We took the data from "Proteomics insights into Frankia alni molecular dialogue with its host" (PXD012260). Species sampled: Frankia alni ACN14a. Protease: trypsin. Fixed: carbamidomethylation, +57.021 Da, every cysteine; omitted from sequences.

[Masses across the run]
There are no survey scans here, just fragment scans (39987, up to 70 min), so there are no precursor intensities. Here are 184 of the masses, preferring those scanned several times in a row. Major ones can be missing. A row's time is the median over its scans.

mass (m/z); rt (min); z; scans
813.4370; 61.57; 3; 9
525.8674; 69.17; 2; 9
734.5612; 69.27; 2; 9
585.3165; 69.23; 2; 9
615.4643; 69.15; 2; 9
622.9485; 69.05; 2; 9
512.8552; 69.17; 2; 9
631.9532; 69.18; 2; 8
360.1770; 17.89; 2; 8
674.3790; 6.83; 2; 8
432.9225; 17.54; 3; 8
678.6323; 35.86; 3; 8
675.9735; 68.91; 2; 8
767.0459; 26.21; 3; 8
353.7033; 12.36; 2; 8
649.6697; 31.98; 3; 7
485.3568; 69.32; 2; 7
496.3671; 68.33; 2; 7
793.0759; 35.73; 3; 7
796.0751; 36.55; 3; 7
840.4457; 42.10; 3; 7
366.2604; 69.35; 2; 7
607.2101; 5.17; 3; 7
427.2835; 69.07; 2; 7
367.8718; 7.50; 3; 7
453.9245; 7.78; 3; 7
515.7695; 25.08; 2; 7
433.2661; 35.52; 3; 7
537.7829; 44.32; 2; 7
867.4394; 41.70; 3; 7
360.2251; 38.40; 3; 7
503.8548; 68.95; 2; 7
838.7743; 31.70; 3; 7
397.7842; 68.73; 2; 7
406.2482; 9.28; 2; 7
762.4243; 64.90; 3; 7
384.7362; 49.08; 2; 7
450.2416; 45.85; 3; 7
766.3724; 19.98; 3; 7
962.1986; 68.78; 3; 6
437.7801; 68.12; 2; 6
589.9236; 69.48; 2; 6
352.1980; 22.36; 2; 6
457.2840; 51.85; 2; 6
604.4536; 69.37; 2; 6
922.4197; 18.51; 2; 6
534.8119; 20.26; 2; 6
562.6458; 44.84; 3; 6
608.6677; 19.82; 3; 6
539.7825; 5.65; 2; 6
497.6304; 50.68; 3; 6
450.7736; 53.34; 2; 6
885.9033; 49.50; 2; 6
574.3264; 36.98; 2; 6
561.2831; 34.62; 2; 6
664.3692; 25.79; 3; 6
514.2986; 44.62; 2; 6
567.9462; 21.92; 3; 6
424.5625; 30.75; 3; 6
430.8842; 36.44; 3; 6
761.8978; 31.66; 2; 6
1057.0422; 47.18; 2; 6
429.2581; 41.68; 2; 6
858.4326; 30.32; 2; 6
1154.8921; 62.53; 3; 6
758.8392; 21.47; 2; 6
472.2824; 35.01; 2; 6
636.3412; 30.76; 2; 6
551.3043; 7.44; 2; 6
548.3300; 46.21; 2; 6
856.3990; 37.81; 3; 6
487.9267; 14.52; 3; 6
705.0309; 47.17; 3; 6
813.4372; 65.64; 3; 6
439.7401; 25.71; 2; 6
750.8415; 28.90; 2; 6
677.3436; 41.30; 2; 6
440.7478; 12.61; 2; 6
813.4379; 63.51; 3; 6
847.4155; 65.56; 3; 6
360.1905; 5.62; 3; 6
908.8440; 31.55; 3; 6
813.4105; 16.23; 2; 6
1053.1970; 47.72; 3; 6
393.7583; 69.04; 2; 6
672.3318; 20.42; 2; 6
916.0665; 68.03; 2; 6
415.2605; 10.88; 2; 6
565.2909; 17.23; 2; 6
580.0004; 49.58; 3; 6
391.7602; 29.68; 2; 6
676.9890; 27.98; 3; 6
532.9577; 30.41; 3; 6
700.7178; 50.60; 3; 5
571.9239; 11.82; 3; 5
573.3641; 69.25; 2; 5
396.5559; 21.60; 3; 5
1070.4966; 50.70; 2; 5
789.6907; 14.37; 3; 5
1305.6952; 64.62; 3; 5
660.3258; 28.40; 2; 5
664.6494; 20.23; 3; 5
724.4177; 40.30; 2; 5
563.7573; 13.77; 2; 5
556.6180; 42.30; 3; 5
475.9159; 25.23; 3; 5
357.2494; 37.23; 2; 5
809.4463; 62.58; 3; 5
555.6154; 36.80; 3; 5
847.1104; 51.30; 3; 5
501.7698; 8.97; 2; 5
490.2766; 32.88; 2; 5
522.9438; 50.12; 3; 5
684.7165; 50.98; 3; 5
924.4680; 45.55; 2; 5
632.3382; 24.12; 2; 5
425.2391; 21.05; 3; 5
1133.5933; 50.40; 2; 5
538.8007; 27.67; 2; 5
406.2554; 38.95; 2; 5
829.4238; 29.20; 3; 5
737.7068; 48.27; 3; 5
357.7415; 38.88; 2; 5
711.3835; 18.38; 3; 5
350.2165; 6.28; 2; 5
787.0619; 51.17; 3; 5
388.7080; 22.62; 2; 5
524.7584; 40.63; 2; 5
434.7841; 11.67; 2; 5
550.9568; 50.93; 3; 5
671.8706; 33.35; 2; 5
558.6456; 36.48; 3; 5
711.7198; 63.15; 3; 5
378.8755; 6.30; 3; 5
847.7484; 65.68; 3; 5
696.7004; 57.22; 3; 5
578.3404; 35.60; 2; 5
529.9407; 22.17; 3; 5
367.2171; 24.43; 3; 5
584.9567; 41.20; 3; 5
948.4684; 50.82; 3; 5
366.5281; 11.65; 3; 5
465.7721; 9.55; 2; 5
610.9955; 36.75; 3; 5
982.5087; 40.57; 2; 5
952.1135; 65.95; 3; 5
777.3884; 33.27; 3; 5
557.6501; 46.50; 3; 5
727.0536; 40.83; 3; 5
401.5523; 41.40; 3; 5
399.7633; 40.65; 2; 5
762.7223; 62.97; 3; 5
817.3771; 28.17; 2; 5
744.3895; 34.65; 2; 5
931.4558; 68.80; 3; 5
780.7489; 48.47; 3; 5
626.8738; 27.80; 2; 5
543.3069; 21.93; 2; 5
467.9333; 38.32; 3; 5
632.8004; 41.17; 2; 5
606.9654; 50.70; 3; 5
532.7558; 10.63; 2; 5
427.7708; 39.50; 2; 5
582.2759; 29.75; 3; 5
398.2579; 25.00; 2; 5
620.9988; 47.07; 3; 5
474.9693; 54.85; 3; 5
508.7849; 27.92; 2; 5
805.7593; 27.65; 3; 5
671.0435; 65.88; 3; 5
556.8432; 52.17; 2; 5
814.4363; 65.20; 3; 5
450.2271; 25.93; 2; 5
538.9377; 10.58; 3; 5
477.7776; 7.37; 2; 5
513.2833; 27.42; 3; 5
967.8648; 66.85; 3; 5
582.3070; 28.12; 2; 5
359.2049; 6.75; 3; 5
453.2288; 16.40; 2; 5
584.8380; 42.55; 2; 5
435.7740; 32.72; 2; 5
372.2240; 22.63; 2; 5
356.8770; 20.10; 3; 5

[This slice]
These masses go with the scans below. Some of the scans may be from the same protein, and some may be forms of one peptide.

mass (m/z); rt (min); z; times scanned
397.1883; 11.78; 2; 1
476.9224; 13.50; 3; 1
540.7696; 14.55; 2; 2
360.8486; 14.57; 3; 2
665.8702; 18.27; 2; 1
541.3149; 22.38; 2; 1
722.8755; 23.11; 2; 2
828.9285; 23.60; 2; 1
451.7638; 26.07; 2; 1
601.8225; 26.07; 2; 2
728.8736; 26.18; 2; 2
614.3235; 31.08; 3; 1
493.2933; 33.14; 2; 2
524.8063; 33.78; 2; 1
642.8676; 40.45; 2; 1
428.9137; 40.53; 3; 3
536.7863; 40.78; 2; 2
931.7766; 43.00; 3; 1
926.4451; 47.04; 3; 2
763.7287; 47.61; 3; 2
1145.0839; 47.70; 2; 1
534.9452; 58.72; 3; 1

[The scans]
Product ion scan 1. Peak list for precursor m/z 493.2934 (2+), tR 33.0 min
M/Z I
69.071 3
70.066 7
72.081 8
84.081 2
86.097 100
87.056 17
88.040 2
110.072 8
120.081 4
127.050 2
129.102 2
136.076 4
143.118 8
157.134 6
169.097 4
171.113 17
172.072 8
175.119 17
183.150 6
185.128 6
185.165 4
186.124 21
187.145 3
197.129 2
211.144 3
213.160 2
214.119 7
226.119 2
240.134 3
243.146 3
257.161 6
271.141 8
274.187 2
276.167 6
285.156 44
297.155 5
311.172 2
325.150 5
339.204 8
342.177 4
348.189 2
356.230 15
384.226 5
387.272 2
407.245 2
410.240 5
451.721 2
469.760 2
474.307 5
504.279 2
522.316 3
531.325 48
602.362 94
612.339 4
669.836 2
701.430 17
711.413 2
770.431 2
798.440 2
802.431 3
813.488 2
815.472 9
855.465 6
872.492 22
Candidate: IGNVAGSLVR [near certain]
Peak identities:
175.12 y(1)
274.19 y(2)
387.27 y(3)
474.31 y(4)
531.33 y(5)
602.36 y(6)
701.43 y(7)
815.47 y(8)
872.49 y(9)
171.11 b(2)
285.16 b(3)
384.23 b(4)
798.44 y(8)-NH3
855.47 y(9)-NH3
143.12 a(2)
257.16 a(3)
356.23 a(4)
172.07 int. GN
185.17 int. LV-CO
186.12 int. NV-CO
213.16 int. LV
214.12 int. NV
271.14 int. GNV
342.18 int. GNVA
72.08 Imm-V
86.10 Imm-L/I
87.06 Imm-N

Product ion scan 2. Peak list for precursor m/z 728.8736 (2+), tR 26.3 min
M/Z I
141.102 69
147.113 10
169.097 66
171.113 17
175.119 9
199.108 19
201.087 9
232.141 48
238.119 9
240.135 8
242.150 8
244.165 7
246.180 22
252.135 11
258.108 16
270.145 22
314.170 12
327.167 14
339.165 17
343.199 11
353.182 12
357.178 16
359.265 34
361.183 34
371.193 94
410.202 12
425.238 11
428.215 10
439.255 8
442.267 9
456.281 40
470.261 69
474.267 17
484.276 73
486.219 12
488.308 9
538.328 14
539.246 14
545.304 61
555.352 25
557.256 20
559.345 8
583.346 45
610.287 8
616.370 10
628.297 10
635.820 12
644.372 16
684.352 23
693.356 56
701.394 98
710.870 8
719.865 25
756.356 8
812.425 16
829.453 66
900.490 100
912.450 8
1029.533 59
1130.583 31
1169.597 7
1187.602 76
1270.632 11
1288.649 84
Candidate: APTGTEAQGVAIEGR [near certain]
Peak identities:
175.12 y(1)
232.14 y(2)
361.18 y(3)
474.27 y(4)
545.30 y(5)
644.37 y(6)
701.39 y(7)
829.45 y(8)
900.49 y(9)
1029.53 y(10)
1130.58 y(11)
1187.60 y(12)
1288.65 y(13)
693.36 y(14)^2
169.10 b(2)
270.15 b(3)
327.17 b(4)
428.22 b(5)
557.26 b(6)
628.30 b(7)
756.36 b(8)
912.45 b(10)
812.43 y(8)-NH3
1169.60 y(12)-H2O
1270.63 y(13)-H2O
635.82 y(13)-H2O^2
684.35 y(14)-H2O^2
252.14 b(3)-H2O
410.20 b(5)-H2O
539.25 b(6)-H2O
610.29 b(7)-H2O
141.10 a(2)
242.15 a(3)
719.87 precursor-H2O^2
171.11 int. VA
199.11 int. PT
201.09 int. EA
314.17 int. AIE
357.18 int. PTGT
371.19 int. AIEG
486.22 int. PTGTE

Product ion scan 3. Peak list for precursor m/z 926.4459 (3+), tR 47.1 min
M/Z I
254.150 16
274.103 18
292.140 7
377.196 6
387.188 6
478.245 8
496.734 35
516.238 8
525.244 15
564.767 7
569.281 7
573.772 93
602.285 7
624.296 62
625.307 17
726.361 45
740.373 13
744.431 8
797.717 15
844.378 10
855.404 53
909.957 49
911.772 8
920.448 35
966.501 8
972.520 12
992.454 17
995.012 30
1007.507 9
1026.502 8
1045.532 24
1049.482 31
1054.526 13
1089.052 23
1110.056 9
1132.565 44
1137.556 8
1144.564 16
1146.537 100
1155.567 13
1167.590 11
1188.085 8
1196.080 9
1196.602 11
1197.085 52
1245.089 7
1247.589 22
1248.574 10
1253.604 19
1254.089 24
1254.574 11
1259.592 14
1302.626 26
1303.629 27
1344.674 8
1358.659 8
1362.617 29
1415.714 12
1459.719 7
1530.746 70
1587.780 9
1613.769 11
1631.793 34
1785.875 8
Candidate: ATVDGDERPITFIDTPGHETFTAMR [near certain]
Peak identities:
377.20 y(3)
478.25 y(4)
625.31 y(5)
726.36 y(6)
855.40 y(7)
992.45 y(8)
496.73 y(8)^2
1049.48 y(9)
525.24 y(9)^2
1146.54 y(10)
573.77 y(10)^2
1247.59 y(11)
624.30 y(11)^2
1362.62 y(12)
1045.53 y(18)^2
1110.06 y(19)^2
1196.08 y(21)^2
1253.60 y(22)^2
387.19 b(4)
844.38 b(8)
1054.53 b(10)
1155.57 b(11)
1302.63 b(12)
1415.71 b(13)
1530.75 b(14)
1631.79 b(15)
1785.88 b(17)
1026.50 b(19)^2
516.24 y(9)-H2O^2
564.77 y(10)-H2O^2
909.96 y(16)-H2O^2
1245.09 y(22)-NH3^2
254.15 b(3)-H2O
1137.56 b(11)-H2O
569.28 b(11)-H2O^2
1613.77 b(15)-H2O
920.45 precursor-H2O^3
292.14 int. PGH
1303.63 b(12)+i

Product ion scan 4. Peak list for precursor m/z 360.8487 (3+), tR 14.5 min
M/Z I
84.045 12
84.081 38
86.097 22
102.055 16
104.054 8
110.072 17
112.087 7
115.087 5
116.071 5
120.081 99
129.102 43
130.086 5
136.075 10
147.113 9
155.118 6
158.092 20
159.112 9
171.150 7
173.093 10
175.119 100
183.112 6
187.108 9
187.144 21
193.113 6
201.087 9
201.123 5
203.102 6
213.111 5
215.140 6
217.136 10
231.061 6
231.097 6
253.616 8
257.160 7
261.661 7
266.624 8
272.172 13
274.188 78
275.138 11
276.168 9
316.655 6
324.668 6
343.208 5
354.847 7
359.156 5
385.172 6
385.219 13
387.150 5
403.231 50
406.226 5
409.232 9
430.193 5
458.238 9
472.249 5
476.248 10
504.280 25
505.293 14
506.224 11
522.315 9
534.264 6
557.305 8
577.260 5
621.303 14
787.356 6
Candidate: FKDDATEVR [near certain]
Peak identities:
175.12 y(1)
274.19 y(2)
403.23 y(3)
504.28 y(4)
276.17 b(2)
506.22 b(4)
253.62 b(4)^2
577.26 b(5)
158.09 y(1)-NH3
257.16 y(2)-NH3
385.22 y(3)-H2O
193.11 y(3)-H2O^2
557.31 y(5)-H2O
787.36 y(7)-H2O
354.85 precursor-H2O^3
173.09 int. AT
203.10 int. TE-CO
231.06 int. DD
231.10 int. TE
359.16 int. KDD
430.19 int. KDDA
84.05 Imm-E-H2O
84.08 Imm-K-NH3
102.06 Imm-E
112.09 Imm-R-NH3
120.08 Imm-F

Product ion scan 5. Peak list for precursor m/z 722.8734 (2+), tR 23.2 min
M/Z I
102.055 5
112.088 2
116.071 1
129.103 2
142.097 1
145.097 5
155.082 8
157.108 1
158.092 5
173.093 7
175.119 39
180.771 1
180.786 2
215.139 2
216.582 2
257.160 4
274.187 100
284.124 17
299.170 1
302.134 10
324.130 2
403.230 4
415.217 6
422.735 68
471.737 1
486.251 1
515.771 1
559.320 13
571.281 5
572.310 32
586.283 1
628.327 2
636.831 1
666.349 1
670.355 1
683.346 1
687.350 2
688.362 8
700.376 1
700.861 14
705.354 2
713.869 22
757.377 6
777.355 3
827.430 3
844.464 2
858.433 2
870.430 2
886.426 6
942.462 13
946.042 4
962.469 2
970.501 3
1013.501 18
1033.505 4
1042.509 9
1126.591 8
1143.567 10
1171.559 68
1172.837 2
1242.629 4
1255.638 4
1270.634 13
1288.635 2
Candidate: ATELADREGVEVR [near certain]
Peak identities:
175.12 y(1)
274.19 y(2)
403.23 y(3)
559.32 y(5)
688.36 y(6)
844.46 y(7)
422.74 y(7)^2
515.77 y(9)^2
572.31 y(10)^2
636.83 y(11)^2
687.35 y(12)^2
173.09 b(2)
302.13 b(3)
415.22 b(4)
486.25 b(5)
757.38 b(7)
886.43 b(8)
1042.51 b(10)
1171.56 b(11)
586.28 b(11)^2
1270.63 b(12)
157.11 y(1)-H2O
158.09 y(1)-NH3
257.16 y(2)-NH3
670.36 y(6)-H2O
827.43 y(7)-NH3
942.46 y(8)-NH3
471.74 y(8)-NH3^2
1013.50 y(9)-NH3
1126.59 y(10)-NH3
1255.64 y(11)-NH3
155.08 b(2)-H2O
284.12 b(3)-H2O
145.10 a(2)
858.43 a(8)
1143.57 a(11)
1242.63 a(12)
713.87 precursor-H2O^2
102.06 Imm-E
112.09 Imm-R-NH3
Probably mixed in: LGQIAGKPMDTTGR (2+), giving b(3) 299.17, y(7) 777.36, y(9) 962.47, y(10) 1033.51

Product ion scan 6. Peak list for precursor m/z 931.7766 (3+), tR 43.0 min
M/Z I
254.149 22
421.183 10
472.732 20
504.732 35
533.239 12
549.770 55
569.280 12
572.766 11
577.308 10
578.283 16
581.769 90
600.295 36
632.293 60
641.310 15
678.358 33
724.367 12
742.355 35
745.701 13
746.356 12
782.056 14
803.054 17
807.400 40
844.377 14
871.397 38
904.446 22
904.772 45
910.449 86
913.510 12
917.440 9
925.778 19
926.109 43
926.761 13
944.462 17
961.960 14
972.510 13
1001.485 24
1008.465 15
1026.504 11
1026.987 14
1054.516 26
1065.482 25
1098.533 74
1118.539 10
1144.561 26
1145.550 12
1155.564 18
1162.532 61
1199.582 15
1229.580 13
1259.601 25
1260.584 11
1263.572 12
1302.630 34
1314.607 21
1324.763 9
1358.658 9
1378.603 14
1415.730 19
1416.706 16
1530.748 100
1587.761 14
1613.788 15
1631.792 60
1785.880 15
Relative to scan 3, the neutral mass is about 15.99 Da heavier. Recurring here: that scan's b(10), b(11), b(12), b(13), b(14), b(15), b(17) and b(19)^2. Moved by the same mass, divided by the ion's charge: that scan's y(5) to 641.31, y(6) to 742.36, y(7) to 871.40, y(8) to 1008.47, y(8)^2 to 504.73.
Candidate: ATVDGDERPITFIDTPGHETFTAM(ox)R [near certain]
Peak identities:
641.31 y(5)
742.36 y(6)
871.40 y(7)
1008.47 y(8)
504.73 y(8)^2
1065.48 y(9)
533.24 y(9)^2
1162.53 y(10)
581.77 y(10)^2
1263.57 y(11)
632.29 y(11)^2
1378.60 y(12)
746.36 y(13)^2
844.38 b(8)
1054.52 b(10)
1155.56 b(11)
578.28 b(11)^2
1302.63 b(12)
1415.73 b(13)
1530.75 b(14)
1631.79 b(15)
1785.88 b(17)
961.96 b(18)^2
1026.50 b(19)^2
577.31 y(5)-CH4SO
678.36 y(6)-CH4SO
944.46 y(8)-CH4SO
472.73 y(8)-CH4SO^2
1001.49 y(9)-CH4SO
1098.53 y(10)-CH4SO
549.77 y(10)-CH4SO^2
572.77 y(10)-H2O^2
1199.58 y(11)-CH4SO
600.30 y(11)-CH4SO^2
1314.61 y(12)-CH4SO
254.15 b(3)-H2O
569.28 b(11)-H2O^2
1613.79 b(15)-H2O
807.40 b(15)-H2O^2
910.45 precursor-CH4SO^3
925.78 precursor-H2O^3
926.11 precursor-NH3^3
421.18 int. PGHE

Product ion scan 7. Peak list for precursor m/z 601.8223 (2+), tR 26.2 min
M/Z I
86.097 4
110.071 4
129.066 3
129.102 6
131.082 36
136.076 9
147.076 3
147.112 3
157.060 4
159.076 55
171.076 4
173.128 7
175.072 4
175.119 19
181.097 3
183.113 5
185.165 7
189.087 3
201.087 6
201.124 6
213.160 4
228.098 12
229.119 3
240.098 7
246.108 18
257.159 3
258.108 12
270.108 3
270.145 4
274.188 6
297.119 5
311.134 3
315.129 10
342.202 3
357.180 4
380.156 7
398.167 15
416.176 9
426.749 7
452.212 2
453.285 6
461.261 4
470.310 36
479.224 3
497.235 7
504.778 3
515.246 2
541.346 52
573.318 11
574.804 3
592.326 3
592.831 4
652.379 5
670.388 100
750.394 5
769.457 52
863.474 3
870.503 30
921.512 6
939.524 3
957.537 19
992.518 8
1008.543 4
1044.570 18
Candidate: SASSTVEAPVVR [near certain]
Peak identities:
175.12 y(1)
274.19 y(2)
470.31 y(4)
541.35 y(5)
670.39 y(6)
769.46 y(7)
870.50 y(8)
957.54 y(9)
1044.57 y(10)
159.08 b(2)
246.11 b(3)
257.16 y(2)-NH3
453.29 y(4)-NH3
652.38 y(6)-H2O
426.75 y(8)-H2O^2
939.52 y(9)-H2O
228.10 b(3)-H2O
315.13 b(4)-H2O
416.18 b(5)-H2O
515.25 b(6)-H2O
131.08 a(2)
147.08 int. SS-CO
157.06 int. SS-H2O
171.08 int. ST-H2O
173.13 int. TV-CO
175.07 int. SS
183.11 int. TV-H2O
189.09 int. ST
201.09 int. EA
201.12 int. TV
229.12 int. VE

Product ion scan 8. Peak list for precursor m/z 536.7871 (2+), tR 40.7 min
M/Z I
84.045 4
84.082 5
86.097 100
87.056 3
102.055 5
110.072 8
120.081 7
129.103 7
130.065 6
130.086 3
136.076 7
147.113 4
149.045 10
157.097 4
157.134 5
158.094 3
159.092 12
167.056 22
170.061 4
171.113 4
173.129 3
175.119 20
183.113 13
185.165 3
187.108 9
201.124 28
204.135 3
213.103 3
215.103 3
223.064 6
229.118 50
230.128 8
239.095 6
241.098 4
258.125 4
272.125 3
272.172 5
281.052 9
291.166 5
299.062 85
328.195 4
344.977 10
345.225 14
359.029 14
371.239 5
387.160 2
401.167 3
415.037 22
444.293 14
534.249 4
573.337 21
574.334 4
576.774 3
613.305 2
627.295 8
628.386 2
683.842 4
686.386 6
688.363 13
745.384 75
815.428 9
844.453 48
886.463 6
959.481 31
Candidate: IDVGDEVGLR [near certain]
Peak identities:
175.12 y(1)
345.23 y(3)
444.29 y(4)
573.34 y(5)
688.36 y(6)
745.38 y(7)
844.45 y(8)
959.48 y(9)
229.12 b(2)
158.09 y(1)-NH3
328.20 y(3)-NH3
201.12 a(2)
129.10 int. VG-CO
157.10 int. VG
171.11 int. GL
187.11 int. DV-CO
215.10 int. DV
272.13 int. DVG
401.17 int. VGDE
84.05 Imm-E-H2O
86.10 Imm-L/I
102.06 Imm-E

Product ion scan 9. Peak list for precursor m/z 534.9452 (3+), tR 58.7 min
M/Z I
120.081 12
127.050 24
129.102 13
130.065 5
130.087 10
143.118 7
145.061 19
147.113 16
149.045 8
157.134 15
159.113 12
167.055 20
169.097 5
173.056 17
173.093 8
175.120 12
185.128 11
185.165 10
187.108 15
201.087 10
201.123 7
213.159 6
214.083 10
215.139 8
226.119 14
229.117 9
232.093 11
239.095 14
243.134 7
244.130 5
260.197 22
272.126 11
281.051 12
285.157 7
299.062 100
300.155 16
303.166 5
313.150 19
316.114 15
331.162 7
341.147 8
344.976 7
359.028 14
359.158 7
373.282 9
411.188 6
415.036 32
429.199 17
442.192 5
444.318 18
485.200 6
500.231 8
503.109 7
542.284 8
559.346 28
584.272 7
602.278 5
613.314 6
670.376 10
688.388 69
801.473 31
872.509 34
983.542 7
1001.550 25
Candidate: GDVSGSVEALEDALLK [near certain]
Peak identities:
147.11 y(1)
260.20 y(2)
373.28 y(3)
444.32 y(4)
559.35 y(5)
688.39 y(6)
801.47 y(7)
872.51 y(8)
1001.55 y(9)
173.06 b(2)
272.13 b(3)
359.16 b(4)
602.28 b(7)
129.10 y(1)-H2O
130.09 y(1)-NH3
670.38 y(6)-H2O
983.54 y(9)-H2O
341.15 b(4)-H2O
485.20 b(6)-H2O
584.27 b(7)-H2O
145.06 a(2)
244.13 a(3)
331.16 a(4)
214.08 int. SGS-H2O
232.09 int. SGS
300.16 int. VEA
316.11 int. EDA
429.20 int. ALED

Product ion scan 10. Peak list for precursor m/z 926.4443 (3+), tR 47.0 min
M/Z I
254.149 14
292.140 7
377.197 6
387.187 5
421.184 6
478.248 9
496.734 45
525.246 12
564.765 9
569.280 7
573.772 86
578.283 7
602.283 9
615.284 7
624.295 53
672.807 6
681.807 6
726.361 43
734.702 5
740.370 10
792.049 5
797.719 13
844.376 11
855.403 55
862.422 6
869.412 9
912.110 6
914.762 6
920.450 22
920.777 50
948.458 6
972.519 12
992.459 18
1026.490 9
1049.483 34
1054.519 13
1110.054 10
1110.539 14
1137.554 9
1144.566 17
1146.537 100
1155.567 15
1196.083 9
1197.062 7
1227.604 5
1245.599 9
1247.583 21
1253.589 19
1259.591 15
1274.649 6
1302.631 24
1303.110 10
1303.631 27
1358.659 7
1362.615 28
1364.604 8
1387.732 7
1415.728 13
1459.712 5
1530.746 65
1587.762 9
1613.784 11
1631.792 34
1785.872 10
Same precursor as scan 3 and at about the same time. The peaks in common include scan 3's y(10), y(10)^2, y(11), y(11)^2, y(12), y(19)^2, y(21)^2 and y(22)^2.
Candidate: ATVDGDERPITFIDTPGHETFTAMR [near certain]
Peak identities:
377.20 y(3)
478.25 y(4)
726.36 y(6)
855.40 y(7)
992.46 y(8)
496.73 y(8)^2
1049.48 y(9)
525.25 y(9)^2
1146.54 y(10)
573.77 y(10)^2
1247.58 y(11)
624.30 y(11)^2
1362.62 y(12)
681.81 y(12)^2
1110.05 y(19)^2
1196.08 y(21)^2
1253.59 y(22)^2
1303.11 y(23)^2
387.19 b(4)
844.38 b(8)
1054.52 b(10)
1155.57 b(11)
578.28 b(11)^2
1302.63 b(12)
1415.73 b(13)
1530.75 b(14)
1631.79 b(15)
1785.87 b(17)
1026.49 b(19)^2
564.77 y(10)-H2O^2
615.28 y(11)-H2O^2
672.81 y(12)-H2O^2
254.15 b(3)-H2O
1137.55 b(11)-H2O
569.28 b(11)-H2O^2
1613.78 b(15)-H2O
1387.73 a(13)
920.45 precursor-H2O^3
920.78 precursor-NH3^3
292.14 int. PGH
421.18 int. PGHE
1303.63 b(12)+i

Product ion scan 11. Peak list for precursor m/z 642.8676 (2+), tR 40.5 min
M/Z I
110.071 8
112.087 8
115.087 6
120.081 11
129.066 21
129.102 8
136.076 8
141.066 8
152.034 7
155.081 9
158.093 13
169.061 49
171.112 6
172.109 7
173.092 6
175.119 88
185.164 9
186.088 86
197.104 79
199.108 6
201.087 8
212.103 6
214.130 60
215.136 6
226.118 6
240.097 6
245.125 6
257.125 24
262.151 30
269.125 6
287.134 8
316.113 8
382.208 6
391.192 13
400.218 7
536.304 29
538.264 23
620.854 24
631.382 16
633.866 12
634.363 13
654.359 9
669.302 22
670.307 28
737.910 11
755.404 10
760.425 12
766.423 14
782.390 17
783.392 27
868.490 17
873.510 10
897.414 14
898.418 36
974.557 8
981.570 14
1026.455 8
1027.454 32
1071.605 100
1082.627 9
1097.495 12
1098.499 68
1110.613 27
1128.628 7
Candidate: GRPTLETILER [near certain]
Peak identities:
175.12 y(1)
631.38 y(5)
760.43 y(6)
873.51 y(7)
974.56 y(8)
1071.61 y(9)
536.30 y(9)^2
214.13 b(2)
654.36 b(6)
755.40 b(7)
868.49 b(8)
981.57 b(9)
1110.61 b(10)
158.09 y(1)-NH3
287.13 y(2)-NH3
400.22 y(3)-NH3
197.10 b(2)-NH3
1082.63 a(10)
633.87 precursor-H2O^2
634.36 precursor-NH3^2
171.11 int. PT-CO
199.11 int. PT
112.09 Imm-R-NH3
Probably mixed in: GQAEDLMFESR (2+), giving b(2) 186.09, b(3) 257.13, y(2) 262.15, y(3) 391.19, y(4) 538.26, y(5) 669.30, y(6) 782.39, y(7) 897.41, y(8) 1026.46, y(9) 1097.50

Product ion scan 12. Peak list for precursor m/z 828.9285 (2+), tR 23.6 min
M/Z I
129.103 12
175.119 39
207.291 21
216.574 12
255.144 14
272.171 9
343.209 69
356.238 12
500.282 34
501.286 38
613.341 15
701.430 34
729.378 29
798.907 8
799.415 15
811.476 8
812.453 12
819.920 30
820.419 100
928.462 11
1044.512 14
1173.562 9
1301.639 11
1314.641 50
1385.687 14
Candidate: AKRQEWESGLEAPR [near certain]
Peak identities:
175.12 y(1)
272.17 y(2)
343.21 y(3)
729.38 y(7)
1044.51 y(9)
1173.56 y(10)
356.24 b(3)
613.34 b(5)
799.42 b(6)
928.46 b(7)
1314.64 b(11)
1385.69 b(12)
255.14 y(2)-NH3
819.92 precursor-H2O^2
820.42 precursor-NH3^2

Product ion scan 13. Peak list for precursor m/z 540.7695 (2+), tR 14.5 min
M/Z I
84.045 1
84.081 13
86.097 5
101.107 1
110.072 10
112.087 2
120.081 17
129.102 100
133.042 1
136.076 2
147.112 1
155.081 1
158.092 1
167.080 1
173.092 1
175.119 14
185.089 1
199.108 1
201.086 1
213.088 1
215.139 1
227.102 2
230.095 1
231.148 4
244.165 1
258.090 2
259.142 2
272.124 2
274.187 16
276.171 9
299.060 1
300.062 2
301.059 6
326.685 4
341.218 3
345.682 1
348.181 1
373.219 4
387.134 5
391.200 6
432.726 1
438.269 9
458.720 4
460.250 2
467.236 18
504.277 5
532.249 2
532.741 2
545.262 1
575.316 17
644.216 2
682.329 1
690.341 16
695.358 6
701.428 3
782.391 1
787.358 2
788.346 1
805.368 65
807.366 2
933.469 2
Same neutral mass as scan 4, at another charge and at about the same time. Recurring here: that scan's b(2), y(1), y(2) and y(4).
Candidate: FKDDATEVR [near certain]
Peak identities:
175.12 y(1)
274.19 y(2)
504.28 y(4)
575.32 y(5)
690.34 y(6)
805.37 y(7)
933.47 y(8)
467.24 y(8)^2
276.17 b(2)
391.20 b(3)
158.09 y(1)-NH3
787.36 y(7)-H2O
788.35 y(7)-NH3
458.72 y(8)-NH3^2
259.14 b(2)-NH3
155.08 int. AT-H2O
173.09 int. AT
84.05 Imm-E-H2O
84.08 Imm-K-NH3
101.11 Imm-K
112.09 Imm-R-NH3
120.08 Imm-F

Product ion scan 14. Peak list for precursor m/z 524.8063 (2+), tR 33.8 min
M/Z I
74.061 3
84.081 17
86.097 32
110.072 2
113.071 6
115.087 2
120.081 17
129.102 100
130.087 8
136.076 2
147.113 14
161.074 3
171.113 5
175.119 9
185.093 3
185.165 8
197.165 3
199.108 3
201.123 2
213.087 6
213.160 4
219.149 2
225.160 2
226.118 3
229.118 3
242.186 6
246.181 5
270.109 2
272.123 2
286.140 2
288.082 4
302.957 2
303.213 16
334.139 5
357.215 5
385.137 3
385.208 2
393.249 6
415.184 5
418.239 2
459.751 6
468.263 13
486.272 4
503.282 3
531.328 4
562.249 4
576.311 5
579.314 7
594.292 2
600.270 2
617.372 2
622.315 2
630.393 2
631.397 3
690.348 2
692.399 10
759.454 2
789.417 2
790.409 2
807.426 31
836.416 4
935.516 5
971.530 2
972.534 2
Candidate: LKDLGEFVK [near certain]
Peak identities:
147.11 y(1)
246.18 y(2)
393.25 y(3)
579.31 y(5)
692.40 y(6)
807.43 y(7)
935.52 y(8)
468.26 y(8)^2
242.19 b(2)
357.22 b(3)
129.10 y(1)-H2O
130.09 y(1)-NH3
789.42 y(7)-H2O
459.75 y(8)-NH3^2
225.16 b(2)-NH3
286.14 int. DLG
334.14 int. GEF
415.18 int. DLGE
84.08 Imm-K-NH3
86.10 Imm-L/I
120.08 Imm-F

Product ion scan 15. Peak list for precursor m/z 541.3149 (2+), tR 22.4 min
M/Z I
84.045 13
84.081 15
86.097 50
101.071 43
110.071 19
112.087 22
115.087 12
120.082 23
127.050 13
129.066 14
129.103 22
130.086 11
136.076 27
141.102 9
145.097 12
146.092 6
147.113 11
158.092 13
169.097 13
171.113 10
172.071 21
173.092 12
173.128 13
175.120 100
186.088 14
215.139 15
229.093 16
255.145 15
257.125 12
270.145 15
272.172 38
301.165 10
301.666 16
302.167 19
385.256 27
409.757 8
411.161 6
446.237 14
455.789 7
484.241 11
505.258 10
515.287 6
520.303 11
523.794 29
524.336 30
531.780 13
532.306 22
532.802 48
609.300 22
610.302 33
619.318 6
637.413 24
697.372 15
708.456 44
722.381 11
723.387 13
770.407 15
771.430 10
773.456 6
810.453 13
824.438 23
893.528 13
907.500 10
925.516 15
Candidate: GNGQAIRLPR [near certain]
Peak identities:
175.12 y(1)
272.17 y(2)
385.26 y(3)
455.79 y(8)^2
172.07 b(2)
229.09 b(3)
697.37 b(7)
810.45 b(8)
907.50 b(9)
158.09 y(1)-NH3
255.15 y(2)-NH3
524.34 y(4)-NH3
637.41 y(5)-NH3
708.46 y(6)-NH3
893.53 y(8)-NH3
411.16 b(5)-NH3
532.31 precursor-H2O^2
532.80 precursor-NH3^2
186.09 int. GQ
84.05 Imm-Q-NH3
86.10 Imm-L/I
101.07 Imm-Q
112.09 Imm-R-NH3
Probably mixed in: AGQTLYAAER (2+), giving b(2) 129.07, b(3) 257.13, y(4) 446.24, y(5) 609.30, y(6) 722.38

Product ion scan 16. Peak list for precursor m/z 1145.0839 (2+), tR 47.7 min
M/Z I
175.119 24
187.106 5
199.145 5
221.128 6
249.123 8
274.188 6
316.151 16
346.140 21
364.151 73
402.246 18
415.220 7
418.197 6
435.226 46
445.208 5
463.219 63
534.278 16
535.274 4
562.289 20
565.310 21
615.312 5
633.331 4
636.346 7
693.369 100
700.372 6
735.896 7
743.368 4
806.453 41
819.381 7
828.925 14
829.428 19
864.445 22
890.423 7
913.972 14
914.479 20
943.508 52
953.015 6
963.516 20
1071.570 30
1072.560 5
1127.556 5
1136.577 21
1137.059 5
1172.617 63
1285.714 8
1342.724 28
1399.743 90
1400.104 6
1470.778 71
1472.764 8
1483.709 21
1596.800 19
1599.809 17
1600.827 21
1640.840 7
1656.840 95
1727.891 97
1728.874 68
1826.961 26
Candidate: FTDVVAGEAGGITQHIGAYQVR [near certain]
Peak identities:
175.12 y(1)
274.19 y(2)
402.25 y(3)
565.31 y(4)
636.35 y(5)
693.37 y(6)
806.45 y(7)
943.51 y(8)
1071.57 y(9)
1172.62 y(10)
1285.71 y(11)
1342.72 y(12)
1399.74 y(13)
700.37 y(13)^2
1470.78 y(14)
735.90 y(14)^2
1599.81 y(15)
1656.84 y(16)
828.93 y(16)^2
1727.89 y(17)
864.45 y(17)^2
1826.96 y(18)
913.97 y(18)^2
963.52 y(19)^2
249.12 b(2)
364.15 b(3)
463.22 b(4)
562.29 b(5)
633.33 b(6)
819.38 b(8)
890.42 b(9)
1483.71 b(15)
1596.80 b(16)
346.14 b(3)-H2O
445.21 b(4)-H2O
615.31 b(6)-H2O
221.13 a(2)
435.23 a(4)
1136.58 precursor-NH3^2
199.15 int. VV
316.15 int. TDV
415.22 int. TDVV
829.43 y(16)^2+i
914.48 y(18)^2+i

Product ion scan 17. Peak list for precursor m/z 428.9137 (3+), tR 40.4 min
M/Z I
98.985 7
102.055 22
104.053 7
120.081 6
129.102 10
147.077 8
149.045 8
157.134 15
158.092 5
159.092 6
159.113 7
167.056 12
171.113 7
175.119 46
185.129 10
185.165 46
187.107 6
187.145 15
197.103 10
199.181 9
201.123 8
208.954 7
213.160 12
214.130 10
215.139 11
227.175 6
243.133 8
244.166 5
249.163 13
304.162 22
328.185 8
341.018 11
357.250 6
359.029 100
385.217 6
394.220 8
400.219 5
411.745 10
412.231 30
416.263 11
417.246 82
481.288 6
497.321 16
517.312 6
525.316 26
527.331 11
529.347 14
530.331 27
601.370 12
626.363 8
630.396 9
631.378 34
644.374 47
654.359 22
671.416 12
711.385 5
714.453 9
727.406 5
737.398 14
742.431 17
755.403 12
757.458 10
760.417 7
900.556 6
Same neutral mass as scan 11, in a different charge state and at about the same time. Recurring here: that scan's b(2), b(6), b(7), y(1), y(5) and y(6).
Candidate: GRPTLETILER [near certain]
Peak identities:
175.12 y(1)
304.16 y(2)
417.25 y(3)
530.33 y(4)
631.38 y(5)
760.42 y(6)
214.13 b(2)
412.23 b(4)
525.32 b(5)
654.36 b(6)
755.40 b(7)
158.09 y(1)-NH3
400.22 y(3)-NH3
197.10 b(2)-NH3
394.22 b(4)-H2O
737.40 b(7)-H2O
497.32 a(5)
626.36 a(6)
727.41 a(7)
102.06 Imm-E

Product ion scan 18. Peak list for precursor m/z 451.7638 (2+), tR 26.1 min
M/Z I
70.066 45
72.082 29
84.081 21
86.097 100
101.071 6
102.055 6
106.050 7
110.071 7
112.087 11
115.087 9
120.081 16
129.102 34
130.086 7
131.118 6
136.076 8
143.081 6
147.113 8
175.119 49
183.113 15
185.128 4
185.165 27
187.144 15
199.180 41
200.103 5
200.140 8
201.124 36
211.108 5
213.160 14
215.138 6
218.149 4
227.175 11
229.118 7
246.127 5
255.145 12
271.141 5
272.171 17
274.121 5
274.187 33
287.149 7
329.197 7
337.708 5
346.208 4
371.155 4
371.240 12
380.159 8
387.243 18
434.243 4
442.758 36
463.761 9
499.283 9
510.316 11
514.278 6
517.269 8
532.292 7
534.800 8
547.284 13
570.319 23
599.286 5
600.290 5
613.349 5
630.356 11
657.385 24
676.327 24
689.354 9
Candidate: EVFRVPR [likely]
Peak identities:
175.12 y(1)
272.17 y(2)
371.24 y(3)
337.71 y(5)^2
387.24 y(6)^2
229.12 b(2)
532.29 b(4)
255.15 y(2)-NH3
510.32 y(4)-NH3
657.39 y(5)-NH3
329.20 y(5)-NH3^2
211.11 b(2)-H2O
514.28 b(4)-H2O
613.35 b(5)-H2O
102.06 a(1)
201.12 a(2)
442.76 precursor-H2O^2
70.07 Imm-P
72.08 Imm-V
112.09 Imm-R-NH3
120.08 Imm-F

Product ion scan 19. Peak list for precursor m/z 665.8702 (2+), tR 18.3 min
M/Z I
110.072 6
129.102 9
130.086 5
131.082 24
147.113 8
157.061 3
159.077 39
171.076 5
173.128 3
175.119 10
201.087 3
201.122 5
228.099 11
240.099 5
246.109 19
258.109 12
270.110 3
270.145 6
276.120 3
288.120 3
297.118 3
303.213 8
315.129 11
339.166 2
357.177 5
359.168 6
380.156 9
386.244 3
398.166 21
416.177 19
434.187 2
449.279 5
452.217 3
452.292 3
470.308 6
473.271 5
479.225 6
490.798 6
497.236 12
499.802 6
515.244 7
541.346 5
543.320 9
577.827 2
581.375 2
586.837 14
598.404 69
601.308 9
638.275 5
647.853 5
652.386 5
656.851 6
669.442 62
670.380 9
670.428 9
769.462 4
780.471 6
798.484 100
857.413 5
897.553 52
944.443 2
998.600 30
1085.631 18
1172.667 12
Against scan 7, this peptide measures about 128.10 Da heavier. The peaks in common include scan 7's b(2) and b(3). Moved by the same mass: that scan's y(1) to 303.21 (y(2) here), y(4) to 598.40 (y(5) here), y(5) to 669.44 (y(6) here), y(6) to 798.48 (y(7) here), y(7) to 897.55 (y(8) here).
Candidate: SASSTVEAPVVRK [near certain]
Peak identities:
147.11 y(1)
303.21 y(2)
598.40 y(5)
669.44 y(6)
798.48 y(7)
897.55 y(8)
449.28 y(8)^2
998.60 y(9)
499.80 y(9)^2
1085.63 y(10)
543.32 y(10)^2
1172.67 y(11)
586.84 y(11)^2
159.08 b(2)
246.11 b(3)
434.19 b(5)
129.10 y(1)-H2O
130.09 y(1)-NH3
581.38 y(5)-NH3
780.47 y(7)-H2O
490.80 y(9)-H2O^2
577.83 y(11)-H2O^2
228.10 b(3)-H2O
315.13 b(4)-H2O
416.18 b(5)-H2O
515.24 b(6)-H2O
131.08 a(2)
173.13 int. TV-CO
201.09 int. EA
201.12 int. TV
258.11 int. SST-H2O
276.12 int. SST

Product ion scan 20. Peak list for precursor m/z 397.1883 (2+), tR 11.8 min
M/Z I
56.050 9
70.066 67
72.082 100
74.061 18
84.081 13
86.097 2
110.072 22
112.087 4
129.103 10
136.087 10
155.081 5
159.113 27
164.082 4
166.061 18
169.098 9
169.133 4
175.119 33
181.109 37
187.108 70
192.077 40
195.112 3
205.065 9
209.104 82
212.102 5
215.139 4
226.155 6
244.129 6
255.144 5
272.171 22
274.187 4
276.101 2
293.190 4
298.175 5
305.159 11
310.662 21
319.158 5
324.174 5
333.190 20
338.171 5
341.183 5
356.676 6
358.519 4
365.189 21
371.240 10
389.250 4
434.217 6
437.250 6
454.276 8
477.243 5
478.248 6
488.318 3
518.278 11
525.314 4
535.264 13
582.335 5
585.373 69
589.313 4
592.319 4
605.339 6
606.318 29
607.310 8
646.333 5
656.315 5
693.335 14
Candidate: M(ox)GAM(ox)VPR [near certain]
Peak identities:
175.12 y(1)
272.17 y(2)
371.24 y(3)
518.28 y(4)
589.31 y(5)
646.33 y(6)
205.07 b(2)
276.10 b(3)
255.14 y(2)-NH3
454.28 y(4)-CH4SO
525.31 y(5)-CH4SO
582.34 y(6)-CH4SO
212.10 b(3)-CH4SO
365.19 precursor-CH4SO^2
70.07 Imm-P
72.08 Imm-V
112.09 Imm-R-NH3

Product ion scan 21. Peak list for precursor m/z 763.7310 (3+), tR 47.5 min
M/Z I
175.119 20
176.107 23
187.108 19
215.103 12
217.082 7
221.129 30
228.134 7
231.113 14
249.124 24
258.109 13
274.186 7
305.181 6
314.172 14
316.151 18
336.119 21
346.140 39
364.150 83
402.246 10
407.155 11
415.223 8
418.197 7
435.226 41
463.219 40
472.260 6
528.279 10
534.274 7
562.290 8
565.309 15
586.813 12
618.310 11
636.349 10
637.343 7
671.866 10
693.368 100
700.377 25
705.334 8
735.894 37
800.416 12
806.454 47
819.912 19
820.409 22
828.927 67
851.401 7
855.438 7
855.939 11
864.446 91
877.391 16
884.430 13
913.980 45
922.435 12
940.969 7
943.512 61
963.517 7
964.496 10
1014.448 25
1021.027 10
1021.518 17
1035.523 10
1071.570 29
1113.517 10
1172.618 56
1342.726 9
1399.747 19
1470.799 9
Same neutral mass as scan 16, in a different charge state and at about the same time. Recurring here: that scan's y(12), y(13), y(13)^2, y(14)^2, y(16)^2, y(17)^2, y(18)^2 and y(19)^2.
Candidate: FTDVVAGEAGGITQHIGAYQVR [very likely]
Peak identities:
175.12 y(1)
274.19 y(2)
402.25 y(3)
565.31 y(4)
636.35 y(5)
693.37 y(6)
806.45 y(7)
943.51 y(8)
472.26 y(8)^2
1071.57 y(9)
1172.62 y(10)
586.81 y(10)^2
1342.73 y(12)
671.87 y(12)^2
1399.75 y(13)
700.38 y(13)^2
735.89 y(14)^2
800.42 y(15)^2
828.93 y(16)^2
864.45 y(17)^2
913.98 y(18)^2
963.52 y(19)^2
1021.03 y(20)^2
249.12 b(2)
364.15 b(3)
463.22 b(4)
562.29 b(5)
820.41 y(16)-NH3^2
855.44 y(17)-H2O^2
855.94 y(17)-NH3^2
231.11 b(2)-H2O
346.14 b(3)-H2O
221.13 a(2)
435.23 a(4)
187.11 int. DV-CO
215.10 int. DV
217.08 int. TD
228.13 int. QV
258.11 int. AGE
314.17 int. DVV
316.15 int. TDV

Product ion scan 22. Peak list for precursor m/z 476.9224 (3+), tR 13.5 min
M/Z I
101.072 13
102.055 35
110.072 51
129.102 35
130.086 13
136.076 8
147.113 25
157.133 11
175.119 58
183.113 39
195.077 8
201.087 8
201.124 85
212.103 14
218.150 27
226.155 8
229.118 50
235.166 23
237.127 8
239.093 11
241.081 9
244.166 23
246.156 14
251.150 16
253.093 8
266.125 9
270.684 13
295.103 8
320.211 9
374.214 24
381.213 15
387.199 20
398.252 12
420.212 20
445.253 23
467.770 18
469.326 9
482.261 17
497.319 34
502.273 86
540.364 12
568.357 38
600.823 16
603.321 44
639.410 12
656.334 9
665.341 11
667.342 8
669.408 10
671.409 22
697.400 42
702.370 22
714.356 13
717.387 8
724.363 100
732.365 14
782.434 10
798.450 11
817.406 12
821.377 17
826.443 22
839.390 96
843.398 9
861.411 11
Candidate: LRQVAEETGAQAR [near certain]
Peak identities:
175.12 y(1)
246.16 y(2)
374.21 y(3)
445.25 y(4)
502.27 y(5)
603.32 y(6)
732.37 y(7)
861.41 y(8)
398.25 b(3)
497.32 b(4)
568.36 b(5)
697.40 b(6)
826.44 b(7)
714.36 y(7)-H2O
843.40 y(8)-H2O
469.33 a(4)
540.36 a(5)
669.41 a(6)
798.45 a(7)
101.07 Imm-Q
102.06 Imm-E

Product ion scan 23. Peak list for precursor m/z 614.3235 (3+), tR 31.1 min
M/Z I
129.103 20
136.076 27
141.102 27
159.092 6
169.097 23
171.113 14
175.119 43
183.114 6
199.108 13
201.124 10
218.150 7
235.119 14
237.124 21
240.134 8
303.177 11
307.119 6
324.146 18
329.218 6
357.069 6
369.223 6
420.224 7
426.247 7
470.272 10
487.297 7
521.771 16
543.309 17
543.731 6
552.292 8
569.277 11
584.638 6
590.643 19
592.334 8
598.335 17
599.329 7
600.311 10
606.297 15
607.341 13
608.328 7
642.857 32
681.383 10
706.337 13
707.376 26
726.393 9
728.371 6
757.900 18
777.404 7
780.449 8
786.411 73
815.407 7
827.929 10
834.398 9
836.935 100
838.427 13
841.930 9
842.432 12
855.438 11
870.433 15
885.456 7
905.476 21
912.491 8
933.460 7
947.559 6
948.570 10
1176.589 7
Compared with scan 2, this peptide measures about 384.22 Da heavier. Shared peaks include scan 2's b(2) and y(1). Moved by the same mass, divided by the ion's charge: scan 2's y(14)^2 to 885.46 (y(17)^2 here).
Candidate: APTGTEAQGVAIEGRLDR [near certain]
Peak identities:
175.12 y(1)
543.31 y(10)^2
607.34 y(11)^2
642.86 y(12)^2
707.38 y(13)^2
757.90 y(14)^2
786.41 y(15)^2
836.94 y(16)^2
885.46 y(17)^2
590.64 y(17)^3
169.10 b(2)
599.33 y(5)-NH3
728.37 y(6)-NH3
912.49 y(8)-NH3
777.40 y(15)-H2O^2
827.93 y(16)-H2O^2
141.10 a(2)
171.11 int. VA
199.11 int. PT

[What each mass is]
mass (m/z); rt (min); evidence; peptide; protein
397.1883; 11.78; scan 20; M(ox)GAM(ox)VPR; infB
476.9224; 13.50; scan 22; LRQVAEETGAQAR; Oxidoreductase, short chain dehydrogenase family (Q0RGP9)
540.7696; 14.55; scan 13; FKDDATEVR; infB
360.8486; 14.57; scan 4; FKDDATEVR; infB
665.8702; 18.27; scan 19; SASSTVEAPVVRK; infB
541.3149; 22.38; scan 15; GNGQAIRLPR; infB
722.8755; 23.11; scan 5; ATELADREGVEVR; infB
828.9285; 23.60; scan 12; AKRQEWESGLEAPR; infB
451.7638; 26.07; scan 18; EVFRVPR (uncertain); infB, if the peptide is right
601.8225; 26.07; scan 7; SASSTVEAPVVR; infB
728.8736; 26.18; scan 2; APTGTEAQGVAIEGR; infB
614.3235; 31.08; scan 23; APTGTEAQGVAIEGRLDR; infB
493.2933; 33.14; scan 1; IGNVAGSLVR; infB
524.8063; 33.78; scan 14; LKDLGEFVK; infB
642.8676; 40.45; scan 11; GRPTLETILER; infB
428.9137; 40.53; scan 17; GRPTLETILER; infB
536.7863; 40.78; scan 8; IDVGDEVGLR; infB
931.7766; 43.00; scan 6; ATVDGDERPITFIDTPGHETFTAM(ox)R; infB
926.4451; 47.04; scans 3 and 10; ATVDGDERPITFIDTPGHETFTAMR; infB
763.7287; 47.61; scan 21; FTDVVAGEAGGITQHIGAYQVR; infB
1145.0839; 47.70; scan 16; FTDVVAGEAGGITQHIGAYQVR; infB
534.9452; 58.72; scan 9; GDVSGSVEALEDALLK; infB

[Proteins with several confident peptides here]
- Scans 1, 2, 3, 4, 5, 6, 7, 8, 9, 10, 11, 12, 13, 14, 15, 16, 17, 19, 20, 21 and 23: 16 peptides of Translation initiation factor IF-2 (infB, Q0RDS4). These scans cover residues 25-46, 400-430, 538-584, 689-706, 801-811, 826-851, 886-898, 941-950 and 981-989 of its 1021 residues. Scan 18 may belong here too.